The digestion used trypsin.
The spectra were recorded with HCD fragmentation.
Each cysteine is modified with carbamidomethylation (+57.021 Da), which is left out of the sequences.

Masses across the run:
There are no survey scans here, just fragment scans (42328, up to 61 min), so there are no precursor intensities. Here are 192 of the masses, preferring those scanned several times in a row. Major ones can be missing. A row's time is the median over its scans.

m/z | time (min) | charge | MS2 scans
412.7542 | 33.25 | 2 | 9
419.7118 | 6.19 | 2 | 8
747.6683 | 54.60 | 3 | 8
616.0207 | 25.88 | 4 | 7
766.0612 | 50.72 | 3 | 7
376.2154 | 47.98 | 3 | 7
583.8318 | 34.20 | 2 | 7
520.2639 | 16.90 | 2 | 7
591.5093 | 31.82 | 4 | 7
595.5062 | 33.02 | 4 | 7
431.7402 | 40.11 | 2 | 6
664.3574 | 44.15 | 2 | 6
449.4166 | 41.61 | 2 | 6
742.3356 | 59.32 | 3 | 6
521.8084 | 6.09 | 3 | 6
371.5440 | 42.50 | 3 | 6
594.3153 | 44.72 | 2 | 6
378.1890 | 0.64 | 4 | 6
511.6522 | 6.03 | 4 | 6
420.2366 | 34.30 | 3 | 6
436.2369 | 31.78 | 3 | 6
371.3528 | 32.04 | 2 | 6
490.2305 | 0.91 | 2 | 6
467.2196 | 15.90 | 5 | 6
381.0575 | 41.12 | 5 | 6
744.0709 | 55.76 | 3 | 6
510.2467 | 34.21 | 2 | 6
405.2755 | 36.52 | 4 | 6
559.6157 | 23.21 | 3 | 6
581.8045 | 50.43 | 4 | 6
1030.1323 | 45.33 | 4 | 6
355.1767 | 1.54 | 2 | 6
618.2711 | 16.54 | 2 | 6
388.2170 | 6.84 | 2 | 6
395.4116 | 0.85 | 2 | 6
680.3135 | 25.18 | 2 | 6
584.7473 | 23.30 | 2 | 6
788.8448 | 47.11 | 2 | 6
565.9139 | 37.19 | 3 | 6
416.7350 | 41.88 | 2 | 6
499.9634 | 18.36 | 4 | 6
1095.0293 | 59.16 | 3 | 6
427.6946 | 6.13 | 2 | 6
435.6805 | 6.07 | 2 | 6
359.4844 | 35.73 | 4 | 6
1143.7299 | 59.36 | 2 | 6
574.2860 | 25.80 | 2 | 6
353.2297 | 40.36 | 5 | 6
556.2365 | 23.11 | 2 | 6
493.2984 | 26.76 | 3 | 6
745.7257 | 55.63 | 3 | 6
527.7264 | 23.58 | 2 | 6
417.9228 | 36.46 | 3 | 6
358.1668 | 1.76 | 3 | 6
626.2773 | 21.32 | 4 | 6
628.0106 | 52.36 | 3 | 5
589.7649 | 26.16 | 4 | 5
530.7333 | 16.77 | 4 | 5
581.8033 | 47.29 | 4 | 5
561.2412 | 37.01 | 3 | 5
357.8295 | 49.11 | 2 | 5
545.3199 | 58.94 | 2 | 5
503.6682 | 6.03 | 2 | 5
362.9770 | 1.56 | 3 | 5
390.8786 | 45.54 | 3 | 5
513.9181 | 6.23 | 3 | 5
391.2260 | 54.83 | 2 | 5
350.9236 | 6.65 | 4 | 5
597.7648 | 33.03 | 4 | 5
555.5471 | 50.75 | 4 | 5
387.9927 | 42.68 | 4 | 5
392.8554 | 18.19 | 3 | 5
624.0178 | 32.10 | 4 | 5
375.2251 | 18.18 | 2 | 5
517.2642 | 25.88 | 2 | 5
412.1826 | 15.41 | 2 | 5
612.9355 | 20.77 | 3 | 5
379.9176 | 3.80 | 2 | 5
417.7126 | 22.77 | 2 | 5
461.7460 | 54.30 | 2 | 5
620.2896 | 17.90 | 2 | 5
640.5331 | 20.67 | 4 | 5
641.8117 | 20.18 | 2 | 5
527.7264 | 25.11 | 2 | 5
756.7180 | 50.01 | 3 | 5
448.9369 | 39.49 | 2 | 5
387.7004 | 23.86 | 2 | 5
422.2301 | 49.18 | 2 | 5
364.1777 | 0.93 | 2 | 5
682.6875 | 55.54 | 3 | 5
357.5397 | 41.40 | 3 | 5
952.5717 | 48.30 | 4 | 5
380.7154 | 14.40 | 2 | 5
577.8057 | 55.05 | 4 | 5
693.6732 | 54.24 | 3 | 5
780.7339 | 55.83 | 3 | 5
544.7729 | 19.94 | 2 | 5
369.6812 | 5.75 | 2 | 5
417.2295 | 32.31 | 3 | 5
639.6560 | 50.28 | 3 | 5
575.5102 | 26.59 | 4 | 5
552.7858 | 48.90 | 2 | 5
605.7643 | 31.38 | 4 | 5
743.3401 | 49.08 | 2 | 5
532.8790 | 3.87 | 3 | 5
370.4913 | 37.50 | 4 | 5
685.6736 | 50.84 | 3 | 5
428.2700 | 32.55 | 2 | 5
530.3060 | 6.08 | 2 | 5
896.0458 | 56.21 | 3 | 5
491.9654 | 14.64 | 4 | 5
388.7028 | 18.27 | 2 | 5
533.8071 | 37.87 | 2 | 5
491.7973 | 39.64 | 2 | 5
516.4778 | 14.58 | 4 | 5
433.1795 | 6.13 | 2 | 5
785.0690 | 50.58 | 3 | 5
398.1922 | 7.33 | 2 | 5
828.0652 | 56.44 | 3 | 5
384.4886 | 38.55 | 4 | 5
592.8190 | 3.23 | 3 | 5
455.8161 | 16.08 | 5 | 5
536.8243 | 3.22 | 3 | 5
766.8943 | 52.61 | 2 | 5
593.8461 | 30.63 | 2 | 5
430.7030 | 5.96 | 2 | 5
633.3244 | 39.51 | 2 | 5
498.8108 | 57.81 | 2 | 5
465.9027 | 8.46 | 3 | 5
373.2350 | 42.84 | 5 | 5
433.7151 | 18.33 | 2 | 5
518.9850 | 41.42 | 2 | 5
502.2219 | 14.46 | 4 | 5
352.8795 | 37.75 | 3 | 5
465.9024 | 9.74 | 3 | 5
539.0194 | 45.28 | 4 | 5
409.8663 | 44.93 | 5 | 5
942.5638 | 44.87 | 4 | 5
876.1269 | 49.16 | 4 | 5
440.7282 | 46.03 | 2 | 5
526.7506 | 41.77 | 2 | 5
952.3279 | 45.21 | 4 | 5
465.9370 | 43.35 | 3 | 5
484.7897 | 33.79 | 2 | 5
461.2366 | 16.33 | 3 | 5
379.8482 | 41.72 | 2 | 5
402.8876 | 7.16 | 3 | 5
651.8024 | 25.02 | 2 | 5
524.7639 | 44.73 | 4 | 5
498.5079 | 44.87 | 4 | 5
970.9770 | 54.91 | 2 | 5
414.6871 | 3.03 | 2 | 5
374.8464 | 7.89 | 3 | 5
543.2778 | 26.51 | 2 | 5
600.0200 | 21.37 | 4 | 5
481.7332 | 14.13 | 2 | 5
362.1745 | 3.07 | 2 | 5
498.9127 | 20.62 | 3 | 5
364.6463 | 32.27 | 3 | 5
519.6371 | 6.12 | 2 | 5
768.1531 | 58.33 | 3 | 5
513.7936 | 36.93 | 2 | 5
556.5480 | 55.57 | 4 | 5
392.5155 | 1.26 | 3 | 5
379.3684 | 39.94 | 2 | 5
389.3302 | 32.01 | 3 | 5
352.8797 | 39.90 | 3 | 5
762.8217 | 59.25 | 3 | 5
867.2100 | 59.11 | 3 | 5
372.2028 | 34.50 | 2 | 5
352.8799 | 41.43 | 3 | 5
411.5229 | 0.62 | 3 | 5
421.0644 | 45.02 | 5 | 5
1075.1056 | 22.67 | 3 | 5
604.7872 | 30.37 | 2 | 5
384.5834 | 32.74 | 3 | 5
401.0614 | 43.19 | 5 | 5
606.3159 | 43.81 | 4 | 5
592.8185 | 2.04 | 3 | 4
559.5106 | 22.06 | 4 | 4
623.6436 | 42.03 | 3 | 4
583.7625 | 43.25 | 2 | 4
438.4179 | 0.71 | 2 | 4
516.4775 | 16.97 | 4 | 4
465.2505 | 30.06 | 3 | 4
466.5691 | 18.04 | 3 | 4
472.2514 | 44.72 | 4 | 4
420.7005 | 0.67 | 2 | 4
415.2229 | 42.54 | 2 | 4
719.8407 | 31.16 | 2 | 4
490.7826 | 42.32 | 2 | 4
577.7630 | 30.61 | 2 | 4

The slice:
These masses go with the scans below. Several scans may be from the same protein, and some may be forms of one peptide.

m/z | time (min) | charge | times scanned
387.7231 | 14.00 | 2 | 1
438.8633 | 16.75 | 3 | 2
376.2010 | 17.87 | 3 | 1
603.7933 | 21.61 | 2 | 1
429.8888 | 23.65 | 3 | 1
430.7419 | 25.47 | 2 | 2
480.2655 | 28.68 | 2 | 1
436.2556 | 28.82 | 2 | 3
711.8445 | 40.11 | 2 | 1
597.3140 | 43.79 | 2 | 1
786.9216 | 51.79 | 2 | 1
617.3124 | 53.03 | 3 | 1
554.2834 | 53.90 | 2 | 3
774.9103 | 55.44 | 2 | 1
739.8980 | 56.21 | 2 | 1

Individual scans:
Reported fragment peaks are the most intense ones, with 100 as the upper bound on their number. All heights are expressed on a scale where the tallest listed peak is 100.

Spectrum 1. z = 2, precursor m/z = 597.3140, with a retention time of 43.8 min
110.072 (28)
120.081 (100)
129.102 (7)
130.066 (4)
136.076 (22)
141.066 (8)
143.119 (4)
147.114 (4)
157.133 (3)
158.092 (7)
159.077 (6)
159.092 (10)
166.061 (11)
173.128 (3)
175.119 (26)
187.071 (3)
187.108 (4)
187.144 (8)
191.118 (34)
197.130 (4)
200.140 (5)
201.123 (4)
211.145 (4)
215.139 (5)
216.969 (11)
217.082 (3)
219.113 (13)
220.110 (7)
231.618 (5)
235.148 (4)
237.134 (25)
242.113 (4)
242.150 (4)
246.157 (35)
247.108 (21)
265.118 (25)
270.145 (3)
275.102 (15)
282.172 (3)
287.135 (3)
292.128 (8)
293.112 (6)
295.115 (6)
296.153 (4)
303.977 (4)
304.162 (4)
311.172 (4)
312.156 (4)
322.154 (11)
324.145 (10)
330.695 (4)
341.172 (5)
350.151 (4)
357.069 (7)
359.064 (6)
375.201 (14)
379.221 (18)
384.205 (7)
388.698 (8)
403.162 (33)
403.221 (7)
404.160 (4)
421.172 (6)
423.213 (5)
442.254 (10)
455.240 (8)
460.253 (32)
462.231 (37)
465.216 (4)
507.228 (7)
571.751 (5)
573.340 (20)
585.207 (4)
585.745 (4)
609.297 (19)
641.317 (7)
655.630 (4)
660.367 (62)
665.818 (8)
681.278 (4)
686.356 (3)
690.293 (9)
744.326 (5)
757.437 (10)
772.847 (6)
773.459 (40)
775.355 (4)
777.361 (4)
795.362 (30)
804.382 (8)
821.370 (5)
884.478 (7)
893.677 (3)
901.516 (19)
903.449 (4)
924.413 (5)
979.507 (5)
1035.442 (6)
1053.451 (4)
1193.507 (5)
Ions assigned: 660.367 y_6 | 773.459 y_7 | 403.162 b_3-H2O | 460.253 y_4 | 175.119 y_1 | 265.118 a_2 | 136.076 Y immonium | 573.340 y_5 | 901.516 y_8 | 275.102 b_2-H2O | 442.254 y_8-H2O 2+ | 158.092 y_1-NH3 | 884.478 y_8-NH3 | 421.172 b_3 | 293.112 b_2 | 304.162 y_2 | 287.135 y_2-NH3
What it could be: {"EYQLSIGVER": 0.99}

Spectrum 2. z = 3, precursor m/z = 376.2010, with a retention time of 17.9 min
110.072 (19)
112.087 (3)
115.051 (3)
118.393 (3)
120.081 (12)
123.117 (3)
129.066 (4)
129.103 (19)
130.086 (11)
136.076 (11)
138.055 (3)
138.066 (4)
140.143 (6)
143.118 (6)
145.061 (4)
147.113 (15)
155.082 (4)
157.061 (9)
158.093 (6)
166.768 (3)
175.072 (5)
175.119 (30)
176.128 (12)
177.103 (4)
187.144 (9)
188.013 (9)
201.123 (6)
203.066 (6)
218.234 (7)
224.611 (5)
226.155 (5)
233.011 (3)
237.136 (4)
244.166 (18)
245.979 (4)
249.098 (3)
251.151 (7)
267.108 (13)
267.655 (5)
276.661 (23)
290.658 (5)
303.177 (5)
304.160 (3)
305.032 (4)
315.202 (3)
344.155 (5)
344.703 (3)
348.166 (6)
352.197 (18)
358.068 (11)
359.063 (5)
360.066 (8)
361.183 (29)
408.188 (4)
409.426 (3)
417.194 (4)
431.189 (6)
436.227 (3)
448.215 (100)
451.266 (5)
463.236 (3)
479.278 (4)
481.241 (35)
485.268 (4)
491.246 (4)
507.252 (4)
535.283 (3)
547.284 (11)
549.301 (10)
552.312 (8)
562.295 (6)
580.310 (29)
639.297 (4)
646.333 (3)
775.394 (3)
Ions assigned: 448.215 y_4 | 481.241 b_4 | 175.119 y_1 | 361.183 y_3 | 580.310 b_5 | 110.072 H immonium | 352.197 b_3 | 267.108 internal HE | 547.284 y_5 | 187.144 a_2 | 552.312 a_5 | 251.151 internal LH | 431.189 y_4-NH3 | 562.295 b_5-H2O | 158.093 y_1-NH3 | 224.611 y_4 2+ | 290.658 b_5 2+ | 344.155 y_3-NH3 | 145.061 internal SG | 304.160 y_2 | 775.394 y_7 | 112.087 R-NH3 immonium | 249.098 internal HE-H2O
What it could be: {"TLHEVVSGER": 0.99}

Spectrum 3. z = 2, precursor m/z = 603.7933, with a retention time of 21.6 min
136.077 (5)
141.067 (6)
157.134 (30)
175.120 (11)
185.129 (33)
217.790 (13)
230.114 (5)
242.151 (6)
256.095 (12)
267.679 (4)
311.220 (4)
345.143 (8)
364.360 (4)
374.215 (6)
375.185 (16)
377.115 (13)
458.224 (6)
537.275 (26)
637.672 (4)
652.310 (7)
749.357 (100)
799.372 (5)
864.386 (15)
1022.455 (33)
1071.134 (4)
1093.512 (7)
Ions assigned: 749.357 y_6 | 1022.455 y_9 | 185.129 b_2 | 157.134 a_2 | 537.275 y_4 | 375.185 y_6 2+ | 864.386 y_7 | 175.120 y_1 | 345.143 internal AGTD | 652.310 y_5 | 1093.512 y_10 | 242.151 b_3 | 374.215 y_3 | 458.224 b_5 | 230.114 internal AGT | 136.077 Y immonium
What it could be: {"LAGTDPDYAQR": 0.99}

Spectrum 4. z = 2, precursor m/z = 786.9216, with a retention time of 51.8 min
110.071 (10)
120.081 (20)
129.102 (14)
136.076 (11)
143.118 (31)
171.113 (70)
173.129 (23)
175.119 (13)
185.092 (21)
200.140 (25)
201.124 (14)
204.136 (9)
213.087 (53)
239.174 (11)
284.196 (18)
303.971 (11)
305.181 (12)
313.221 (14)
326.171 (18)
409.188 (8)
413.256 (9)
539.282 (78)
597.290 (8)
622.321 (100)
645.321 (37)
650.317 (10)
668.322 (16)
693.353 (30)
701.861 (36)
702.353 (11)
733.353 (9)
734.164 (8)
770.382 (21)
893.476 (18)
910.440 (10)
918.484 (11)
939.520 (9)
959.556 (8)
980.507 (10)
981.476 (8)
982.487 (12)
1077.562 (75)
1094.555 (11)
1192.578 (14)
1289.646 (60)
Ions assigned: 622.321 y_6 | 539.282 y_11 2+ | 1077.562 y_11 | 171.113 b_2 | 1289.646 y_13 | 213.087 internal PD | 645.321 y_13 2+ | 701.861 y_14 2+ | 143.118 a_2 | 693.353 y_7 | 173.129 internal SL-CO | 185.092 internal P[Oxidation]A | 284.196 b_3 | 893.476 y_9 | 326.171 internal LPD | 129.102 y_1-H2O | 1192.578 y_12 | 201.124 internal SL | 305.181 y_3 | 136.076 Y immonium | 204.136 y_2 | 597.290 internal PDP[Oxidation]ASL
What it could be: {"AVLPDP[Oxidation]ASLAPGYTGK": 0.60}

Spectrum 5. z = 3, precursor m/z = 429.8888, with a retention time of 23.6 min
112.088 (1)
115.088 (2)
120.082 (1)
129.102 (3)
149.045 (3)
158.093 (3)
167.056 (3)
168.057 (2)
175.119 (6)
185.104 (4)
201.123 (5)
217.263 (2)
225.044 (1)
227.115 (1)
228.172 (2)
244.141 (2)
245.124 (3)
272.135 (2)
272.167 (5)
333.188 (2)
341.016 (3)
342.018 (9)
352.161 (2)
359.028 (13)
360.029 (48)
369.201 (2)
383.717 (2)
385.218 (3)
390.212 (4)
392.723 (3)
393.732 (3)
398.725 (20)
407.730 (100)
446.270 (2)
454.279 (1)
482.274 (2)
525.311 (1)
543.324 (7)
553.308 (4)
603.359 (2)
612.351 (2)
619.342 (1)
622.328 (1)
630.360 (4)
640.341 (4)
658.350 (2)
Ions assigned: 175.119 y_1 | 201.123 a_2 | 185.104 y_3 2+ | 245.124 y_4-NH3 2+ | 158.093 y_1-NH3 | 369.201 y_3 | 112.088 R-NH3 immonium | 619.342 y_5
What it could be: {"DIDEPVLHHGR": 0.85}

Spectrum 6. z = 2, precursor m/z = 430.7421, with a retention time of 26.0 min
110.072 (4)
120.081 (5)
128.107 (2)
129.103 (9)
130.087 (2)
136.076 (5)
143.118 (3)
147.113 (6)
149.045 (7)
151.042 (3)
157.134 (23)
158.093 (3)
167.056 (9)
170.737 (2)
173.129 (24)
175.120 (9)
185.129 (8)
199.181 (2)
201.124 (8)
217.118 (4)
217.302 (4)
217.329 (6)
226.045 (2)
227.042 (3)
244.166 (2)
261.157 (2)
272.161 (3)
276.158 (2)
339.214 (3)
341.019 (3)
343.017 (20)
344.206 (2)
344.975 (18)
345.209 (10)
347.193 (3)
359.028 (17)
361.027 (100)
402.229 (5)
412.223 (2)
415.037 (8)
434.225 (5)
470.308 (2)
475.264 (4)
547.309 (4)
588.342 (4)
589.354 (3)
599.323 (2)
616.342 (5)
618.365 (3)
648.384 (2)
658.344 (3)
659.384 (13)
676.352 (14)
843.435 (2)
Ions assigned: 157.134 a_2 | 676.352 y_6 | 129.103 y_1-H2O | 185.129 b_2 | 147.113 y_1 | 434.225 y_4 | 547.309 y_5 | 658.344 y_6-H2O | 347.193 y_3 | 130.087 y_1-NH3 | 276.158 y_2
What it could be: {"AIELSAEK": 0.99}

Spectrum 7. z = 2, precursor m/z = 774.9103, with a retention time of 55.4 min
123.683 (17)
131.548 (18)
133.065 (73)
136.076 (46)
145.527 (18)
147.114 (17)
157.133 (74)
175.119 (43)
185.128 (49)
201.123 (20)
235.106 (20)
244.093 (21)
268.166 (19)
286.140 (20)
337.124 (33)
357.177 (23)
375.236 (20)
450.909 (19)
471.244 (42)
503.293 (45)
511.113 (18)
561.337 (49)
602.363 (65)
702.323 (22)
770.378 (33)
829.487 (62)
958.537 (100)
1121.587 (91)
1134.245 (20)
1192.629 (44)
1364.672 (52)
Ions assigned: 958.537 y_8 | 1121.587 y_9 | 157.133 a_2 | 602.363 y_5 | 829.487 y_7 | 1364.672 y_12 | 185.128 b_2 | 136.076 Y immonium | 503.293 y_4 | 1192.629 y_10 | 175.119 y_1 | 357.177 b_4 | 244.093 internal EN | 286.140 internal LGD | 375.236 y_3 | 235.106 internal AY | 201.123 internal TV
What it could be: {"ALGDAYENLVQTVR": 0.99}

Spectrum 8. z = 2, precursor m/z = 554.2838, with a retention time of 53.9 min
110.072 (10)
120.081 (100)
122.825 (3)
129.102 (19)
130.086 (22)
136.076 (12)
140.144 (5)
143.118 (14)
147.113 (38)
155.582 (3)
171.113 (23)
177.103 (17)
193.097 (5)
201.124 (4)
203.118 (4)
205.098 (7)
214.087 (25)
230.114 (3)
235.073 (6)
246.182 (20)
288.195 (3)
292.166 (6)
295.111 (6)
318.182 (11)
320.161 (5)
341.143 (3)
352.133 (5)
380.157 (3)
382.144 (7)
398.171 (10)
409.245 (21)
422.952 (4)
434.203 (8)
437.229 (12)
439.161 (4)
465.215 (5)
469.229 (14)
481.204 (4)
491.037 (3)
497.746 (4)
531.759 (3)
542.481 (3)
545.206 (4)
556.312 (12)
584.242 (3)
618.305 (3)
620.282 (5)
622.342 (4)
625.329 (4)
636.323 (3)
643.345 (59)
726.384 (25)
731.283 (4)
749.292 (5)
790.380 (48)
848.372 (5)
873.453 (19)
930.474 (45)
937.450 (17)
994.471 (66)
Ions assigned: 120.081 F immonium | 994.471 y_8 | 790.380 y_6 | 147.113 y_1 | 171.113 b_2 | 130.086 y_1-NH3 | 246.182 y_2 | 129.102 y_1-H2O | 937.450 y_7 | 177.103 internal GF-CO | 143.118 a_2 | 469.229 y_7 2+ | 318.182 b_3 | 205.098 internal GF | 545.206 internal FM[Dioxidation]SF
What it could be: {"LGFM[Dioxidation]SFFVK": 0.90}

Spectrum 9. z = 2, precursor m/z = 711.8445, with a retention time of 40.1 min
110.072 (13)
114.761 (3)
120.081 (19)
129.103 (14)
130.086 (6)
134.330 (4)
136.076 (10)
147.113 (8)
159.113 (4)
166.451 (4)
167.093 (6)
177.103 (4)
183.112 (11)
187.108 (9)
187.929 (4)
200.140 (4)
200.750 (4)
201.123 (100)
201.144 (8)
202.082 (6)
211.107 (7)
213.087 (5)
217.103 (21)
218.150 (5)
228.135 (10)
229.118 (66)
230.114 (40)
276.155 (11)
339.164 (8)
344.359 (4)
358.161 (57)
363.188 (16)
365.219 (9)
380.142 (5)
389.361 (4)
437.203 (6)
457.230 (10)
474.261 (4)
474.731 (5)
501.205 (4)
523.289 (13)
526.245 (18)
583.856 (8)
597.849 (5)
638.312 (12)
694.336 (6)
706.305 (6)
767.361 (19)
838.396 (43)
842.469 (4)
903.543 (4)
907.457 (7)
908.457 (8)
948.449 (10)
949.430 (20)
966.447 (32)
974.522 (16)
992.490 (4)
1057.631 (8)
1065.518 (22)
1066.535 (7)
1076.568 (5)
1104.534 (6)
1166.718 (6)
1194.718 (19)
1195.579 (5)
Ions assigned: 201.123 a_2 | 229.118 b_2 | 358.161 b_3 | 838.396 y_8 | 966.447 y_9 | 1065.518 y_10 | 949.430 y_9-NH3 | 120.081 F immonium | 767.361 y_7 | 129.103 y_1-H2O | 523.289 y_5 | 638.312 y_6 | 948.449 y_9-H2O | 457.230 b_4 | 228.135 internal VQ | 365.219 y_3 | 147.113 y_1 | 211.107 b_2-H2O | 130.086 y_1-NH3 | 474.731 y_9-H2O 2+ | 218.150 y_2 | 200.140 y_2-H2O
What it could be: {"DLEVQAEDGTFAK": 0.99}

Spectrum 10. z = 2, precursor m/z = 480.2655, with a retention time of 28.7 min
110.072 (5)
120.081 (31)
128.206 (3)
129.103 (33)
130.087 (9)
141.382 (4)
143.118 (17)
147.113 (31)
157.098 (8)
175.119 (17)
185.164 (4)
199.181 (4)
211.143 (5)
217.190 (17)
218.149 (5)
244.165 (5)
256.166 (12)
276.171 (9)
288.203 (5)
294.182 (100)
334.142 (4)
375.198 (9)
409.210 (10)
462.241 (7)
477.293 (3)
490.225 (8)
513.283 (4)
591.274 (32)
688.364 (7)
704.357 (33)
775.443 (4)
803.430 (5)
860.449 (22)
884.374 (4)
Ions assigned: 704.357 y_6 | 129.103 a_2 | 591.274 y_5 | 860.449 y_8 | 175.119 y_1 | 256.166 b_3 | 375.198 y_3 | 490.225 y_4 | 157.098 b_2 | 803.430 y_7
What it could be: {"VGVLTDAER": 0.99}

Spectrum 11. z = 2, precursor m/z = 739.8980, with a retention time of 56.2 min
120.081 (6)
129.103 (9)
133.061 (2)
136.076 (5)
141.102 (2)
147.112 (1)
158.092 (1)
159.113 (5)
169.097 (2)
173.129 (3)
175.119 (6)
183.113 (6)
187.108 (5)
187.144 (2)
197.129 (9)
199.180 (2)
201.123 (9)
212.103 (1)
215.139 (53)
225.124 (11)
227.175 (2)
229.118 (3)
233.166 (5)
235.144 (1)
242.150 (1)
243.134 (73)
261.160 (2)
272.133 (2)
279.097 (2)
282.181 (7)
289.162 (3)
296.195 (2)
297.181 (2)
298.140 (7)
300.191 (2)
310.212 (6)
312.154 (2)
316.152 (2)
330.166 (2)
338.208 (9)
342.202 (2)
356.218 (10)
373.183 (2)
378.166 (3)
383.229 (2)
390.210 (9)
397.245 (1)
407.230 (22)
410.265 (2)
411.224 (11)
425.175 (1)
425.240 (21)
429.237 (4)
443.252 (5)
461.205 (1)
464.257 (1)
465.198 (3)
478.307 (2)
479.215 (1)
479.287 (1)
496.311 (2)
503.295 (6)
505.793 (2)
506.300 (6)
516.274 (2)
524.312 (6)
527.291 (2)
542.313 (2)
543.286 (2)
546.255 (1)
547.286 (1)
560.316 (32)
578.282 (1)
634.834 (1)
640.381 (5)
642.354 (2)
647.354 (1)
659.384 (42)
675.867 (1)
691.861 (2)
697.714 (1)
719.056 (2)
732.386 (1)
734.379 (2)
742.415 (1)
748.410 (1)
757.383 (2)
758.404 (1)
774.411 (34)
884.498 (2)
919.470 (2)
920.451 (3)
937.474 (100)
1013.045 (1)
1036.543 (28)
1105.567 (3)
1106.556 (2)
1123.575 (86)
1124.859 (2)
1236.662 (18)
Ions assigned: none made
What it could be: none found

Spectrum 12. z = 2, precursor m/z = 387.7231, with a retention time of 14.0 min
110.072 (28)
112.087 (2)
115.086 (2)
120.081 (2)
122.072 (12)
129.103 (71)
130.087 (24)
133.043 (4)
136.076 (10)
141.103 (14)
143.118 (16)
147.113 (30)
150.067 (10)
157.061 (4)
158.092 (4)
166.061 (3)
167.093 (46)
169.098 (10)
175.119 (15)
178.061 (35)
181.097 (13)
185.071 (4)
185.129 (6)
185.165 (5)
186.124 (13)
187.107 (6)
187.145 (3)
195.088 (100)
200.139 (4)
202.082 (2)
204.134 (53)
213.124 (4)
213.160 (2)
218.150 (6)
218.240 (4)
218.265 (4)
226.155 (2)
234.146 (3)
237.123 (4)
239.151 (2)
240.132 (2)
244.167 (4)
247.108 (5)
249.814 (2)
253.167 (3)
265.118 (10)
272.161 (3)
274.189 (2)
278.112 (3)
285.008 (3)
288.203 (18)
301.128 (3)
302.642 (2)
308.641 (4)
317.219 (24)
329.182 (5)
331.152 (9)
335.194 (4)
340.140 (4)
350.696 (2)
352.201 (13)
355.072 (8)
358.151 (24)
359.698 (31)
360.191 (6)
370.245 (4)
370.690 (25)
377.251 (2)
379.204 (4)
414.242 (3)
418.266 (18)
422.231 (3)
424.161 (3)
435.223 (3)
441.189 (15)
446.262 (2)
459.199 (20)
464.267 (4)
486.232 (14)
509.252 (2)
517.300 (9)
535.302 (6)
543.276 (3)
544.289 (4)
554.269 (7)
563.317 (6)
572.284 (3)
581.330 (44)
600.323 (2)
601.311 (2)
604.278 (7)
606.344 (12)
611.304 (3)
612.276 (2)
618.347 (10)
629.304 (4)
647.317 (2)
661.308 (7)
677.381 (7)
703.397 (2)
Ions assigned: 129.103 y_1-H2O | 147.113 y_1 | 130.087 y_1-NH3 | 141.103 a_2 | 606.344 y_6 | 169.098 b_2 | 517.300 y_5-H2O | 677.381 y_7 | 535.302 y_5 | 335.194 y_3 | 379.204 precursor-NH3 2+ | 234.146 y_2 | 240.132 b_3
What it could be: {"PAASITSK": 0.35, "APAISSTK": 0.25}
Different peptides fit this precursor.
Probably co-isolated: GHYTIGK, 2+, precursor 388.21. Ions: 195.088 b_2 | 204.134 y_2 | 317.219 y_3 | 358.151 b_3 | 418.266 y_4 | 459.199 b_4 | 572.284 b_5 | 581.330 y_5 | 629.304 b_6

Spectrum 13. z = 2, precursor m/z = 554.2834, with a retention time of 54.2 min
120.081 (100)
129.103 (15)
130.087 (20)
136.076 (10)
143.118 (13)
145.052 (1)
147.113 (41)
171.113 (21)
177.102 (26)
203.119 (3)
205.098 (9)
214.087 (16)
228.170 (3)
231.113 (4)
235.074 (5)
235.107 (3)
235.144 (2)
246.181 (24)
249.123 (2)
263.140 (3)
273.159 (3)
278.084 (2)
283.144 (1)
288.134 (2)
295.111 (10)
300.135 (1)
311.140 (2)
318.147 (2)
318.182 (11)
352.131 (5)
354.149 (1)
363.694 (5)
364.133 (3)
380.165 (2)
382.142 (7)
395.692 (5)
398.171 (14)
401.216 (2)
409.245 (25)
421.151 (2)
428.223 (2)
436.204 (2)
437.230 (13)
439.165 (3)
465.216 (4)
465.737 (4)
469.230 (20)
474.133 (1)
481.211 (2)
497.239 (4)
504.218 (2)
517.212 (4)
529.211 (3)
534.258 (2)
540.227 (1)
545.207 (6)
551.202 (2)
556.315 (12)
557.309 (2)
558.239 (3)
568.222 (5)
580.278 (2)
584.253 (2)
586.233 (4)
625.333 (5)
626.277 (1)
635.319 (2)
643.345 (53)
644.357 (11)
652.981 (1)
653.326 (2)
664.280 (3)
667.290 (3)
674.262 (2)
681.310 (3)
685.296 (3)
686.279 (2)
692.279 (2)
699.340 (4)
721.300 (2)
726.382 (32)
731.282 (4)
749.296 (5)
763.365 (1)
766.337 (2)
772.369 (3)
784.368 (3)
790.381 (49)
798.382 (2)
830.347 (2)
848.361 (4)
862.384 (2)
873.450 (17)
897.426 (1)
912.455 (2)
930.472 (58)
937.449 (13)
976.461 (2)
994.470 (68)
Same precursor as scan 8 and at about the same time. Recurring here: scan 8's b_2, b_3, y_1, y_2, y_6, y_7, y_7 2+ and y_8.
Ions assigned: 120.081 F immonium | 994.470 y_8 | 790.381 y_6 | 147.113 y_1 | 177.102 internal GF-CO | 246.181 y_2 | 171.113 b_2 | 130.087 y_1-NH3 | 469.230 y_7 2+ | 129.103 y_1-H2O | 143.118 a_2 | 937.449 y_7 | 318.182 b_3 | 205.098 internal GF | 545.207 internal FM[Dioxidation]SF | 395.692 y_6 2+ | 772.369 y_6-H2O | 228.170 y_2-H2O | 235.107 internal SF | 481.211 b_4 | 862.384 b_7 | 976.461 y_8-H2O
What it could be: {"LGFM[Dioxidation]SFFVK": 0.90}

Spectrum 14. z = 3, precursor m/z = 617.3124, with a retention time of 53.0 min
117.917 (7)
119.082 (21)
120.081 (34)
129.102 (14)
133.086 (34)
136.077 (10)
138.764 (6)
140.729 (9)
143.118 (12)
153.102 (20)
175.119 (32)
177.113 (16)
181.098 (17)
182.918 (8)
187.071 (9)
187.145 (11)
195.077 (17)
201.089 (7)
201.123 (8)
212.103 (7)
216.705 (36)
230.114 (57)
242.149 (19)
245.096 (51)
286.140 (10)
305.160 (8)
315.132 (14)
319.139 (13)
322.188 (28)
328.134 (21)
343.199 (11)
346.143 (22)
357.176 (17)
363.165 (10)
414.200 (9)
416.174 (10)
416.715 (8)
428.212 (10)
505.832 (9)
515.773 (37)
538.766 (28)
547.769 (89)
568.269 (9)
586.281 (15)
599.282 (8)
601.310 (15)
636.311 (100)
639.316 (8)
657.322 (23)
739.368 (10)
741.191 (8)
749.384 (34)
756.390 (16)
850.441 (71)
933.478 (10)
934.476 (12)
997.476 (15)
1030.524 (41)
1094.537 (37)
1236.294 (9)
Ions assigned: 636.311 y_5 | 547.769 y_9 2+ | 850.441 y_7 | 230.114 b_2 | 245.096 internal PM[Oxidation] | 515.773 y_9-CH4SO 2+ | 1094.537 y_9 | 120.081 F immonium | 175.119 y_1 | 538.766 y_9-H2O 2+ | 322.188 y_2 | 657.322 b_6 | 346.143 internal PM[Oxidation]T | 328.134 internal PM[Oxidation]T-H2O | 242.149 internal QL | 357.176 internal LQD | 756.390 b_7 | 586.281 b_5 | 997.476 y_8 | 315.132 internal QDA | 343.199 b_3 | 428.212 internal LQDA | 933.478 y_8-CH4SO | 286.140 internal DAV | 739.368 b_7-NH3 | 568.269 b_5-H2O | 414.200 internal QDAV | 187.071 internal DA | 305.160 y_2-NH3 | 639.316 b_6-H2O | 212.103 b_2-H2O
What it could be: {"TQLQDAVPM[Oxidation]TLGQEFR": 0.99}

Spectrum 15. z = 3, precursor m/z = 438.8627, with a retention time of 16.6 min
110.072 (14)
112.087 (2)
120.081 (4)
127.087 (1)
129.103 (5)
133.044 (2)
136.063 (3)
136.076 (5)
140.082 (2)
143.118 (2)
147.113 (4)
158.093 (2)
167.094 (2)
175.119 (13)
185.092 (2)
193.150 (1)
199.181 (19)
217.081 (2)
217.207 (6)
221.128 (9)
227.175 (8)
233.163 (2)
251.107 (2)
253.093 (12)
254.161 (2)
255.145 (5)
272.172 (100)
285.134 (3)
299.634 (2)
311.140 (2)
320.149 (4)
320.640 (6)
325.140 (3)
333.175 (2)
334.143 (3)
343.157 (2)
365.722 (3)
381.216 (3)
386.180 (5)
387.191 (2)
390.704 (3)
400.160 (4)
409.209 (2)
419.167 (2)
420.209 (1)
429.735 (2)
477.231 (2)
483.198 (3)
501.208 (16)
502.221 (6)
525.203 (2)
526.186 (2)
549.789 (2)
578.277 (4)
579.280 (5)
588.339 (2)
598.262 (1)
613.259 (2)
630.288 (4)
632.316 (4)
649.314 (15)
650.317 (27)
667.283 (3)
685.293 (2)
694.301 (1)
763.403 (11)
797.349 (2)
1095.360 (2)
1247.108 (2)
Ions assigned: 272.172 y_2 | 501.208 b_4 | 110.072 H immonium | 175.119 y_1 | 253.093 internal HD | 221.128 a_2 | 502.221 y_4 | 255.145 y_2-NH3 | 386.180 b_3 | 400.160 internal FHD | 120.081 F immonium | 630.288 y_5 | 667.283 b_6-H2O | 483.198 b_4-H2O | 334.143 b_6-H2O 2+ | 285.134 internal FH | 613.259 y_5-NH3 | 254.161 y_2-H2O | 299.634 b_5 2+ | 685.293 b_6 | 387.191 y_3 | 158.093 y_1-NH3 | 797.349 y_7-NH3 | 185.092 internal PS | 112.087 R-NH3 immonium | 251.107 b_4 2+ | 598.262 b_5
What it could be: {"TFHDPSQDDPR": 0.99}

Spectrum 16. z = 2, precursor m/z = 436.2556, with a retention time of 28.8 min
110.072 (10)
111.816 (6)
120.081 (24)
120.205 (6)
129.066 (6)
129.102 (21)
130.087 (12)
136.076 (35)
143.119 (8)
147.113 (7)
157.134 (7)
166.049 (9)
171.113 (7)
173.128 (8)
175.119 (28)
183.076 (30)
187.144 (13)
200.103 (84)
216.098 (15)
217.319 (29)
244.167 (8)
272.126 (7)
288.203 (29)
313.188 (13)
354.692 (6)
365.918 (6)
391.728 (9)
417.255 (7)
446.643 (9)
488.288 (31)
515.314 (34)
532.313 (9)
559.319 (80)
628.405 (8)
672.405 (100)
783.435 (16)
Ions assigned: 672.405 y_6 | 200.103 b_2 | 559.319 y_5 | 488.288 y_4 | 183.076 b_2-NH3 | 288.203 y_2 | 175.119 y_1 | 313.188 b_3 | 272.126 internal AEA
What it could be: {"QALAEAIR": 0.98}

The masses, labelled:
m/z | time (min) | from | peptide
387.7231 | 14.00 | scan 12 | PAASITSK (only a guess)
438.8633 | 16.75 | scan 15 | TFHDPSQDDPR
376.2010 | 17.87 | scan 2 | TLHEVVSGER
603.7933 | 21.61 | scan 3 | LAGTDPDYAQR
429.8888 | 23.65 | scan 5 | DIDEPVLHHGR
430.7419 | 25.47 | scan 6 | AIELSAEK
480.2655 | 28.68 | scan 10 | VGVLTDAER
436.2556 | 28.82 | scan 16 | QALAEAIR
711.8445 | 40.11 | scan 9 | DLEVQAEDGTFAK
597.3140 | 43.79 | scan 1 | EYQLSIGVER
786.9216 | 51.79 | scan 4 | AVLPDP[Oxidation]ASLAPGYTGK (uncertain)
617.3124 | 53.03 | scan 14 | TQLQDAVPM[Oxidation]TLGQEFR
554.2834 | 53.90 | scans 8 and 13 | LGFM[Dioxidation]SFFVK
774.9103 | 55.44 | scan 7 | ALGDAYENLVQTVR
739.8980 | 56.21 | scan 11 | not assigned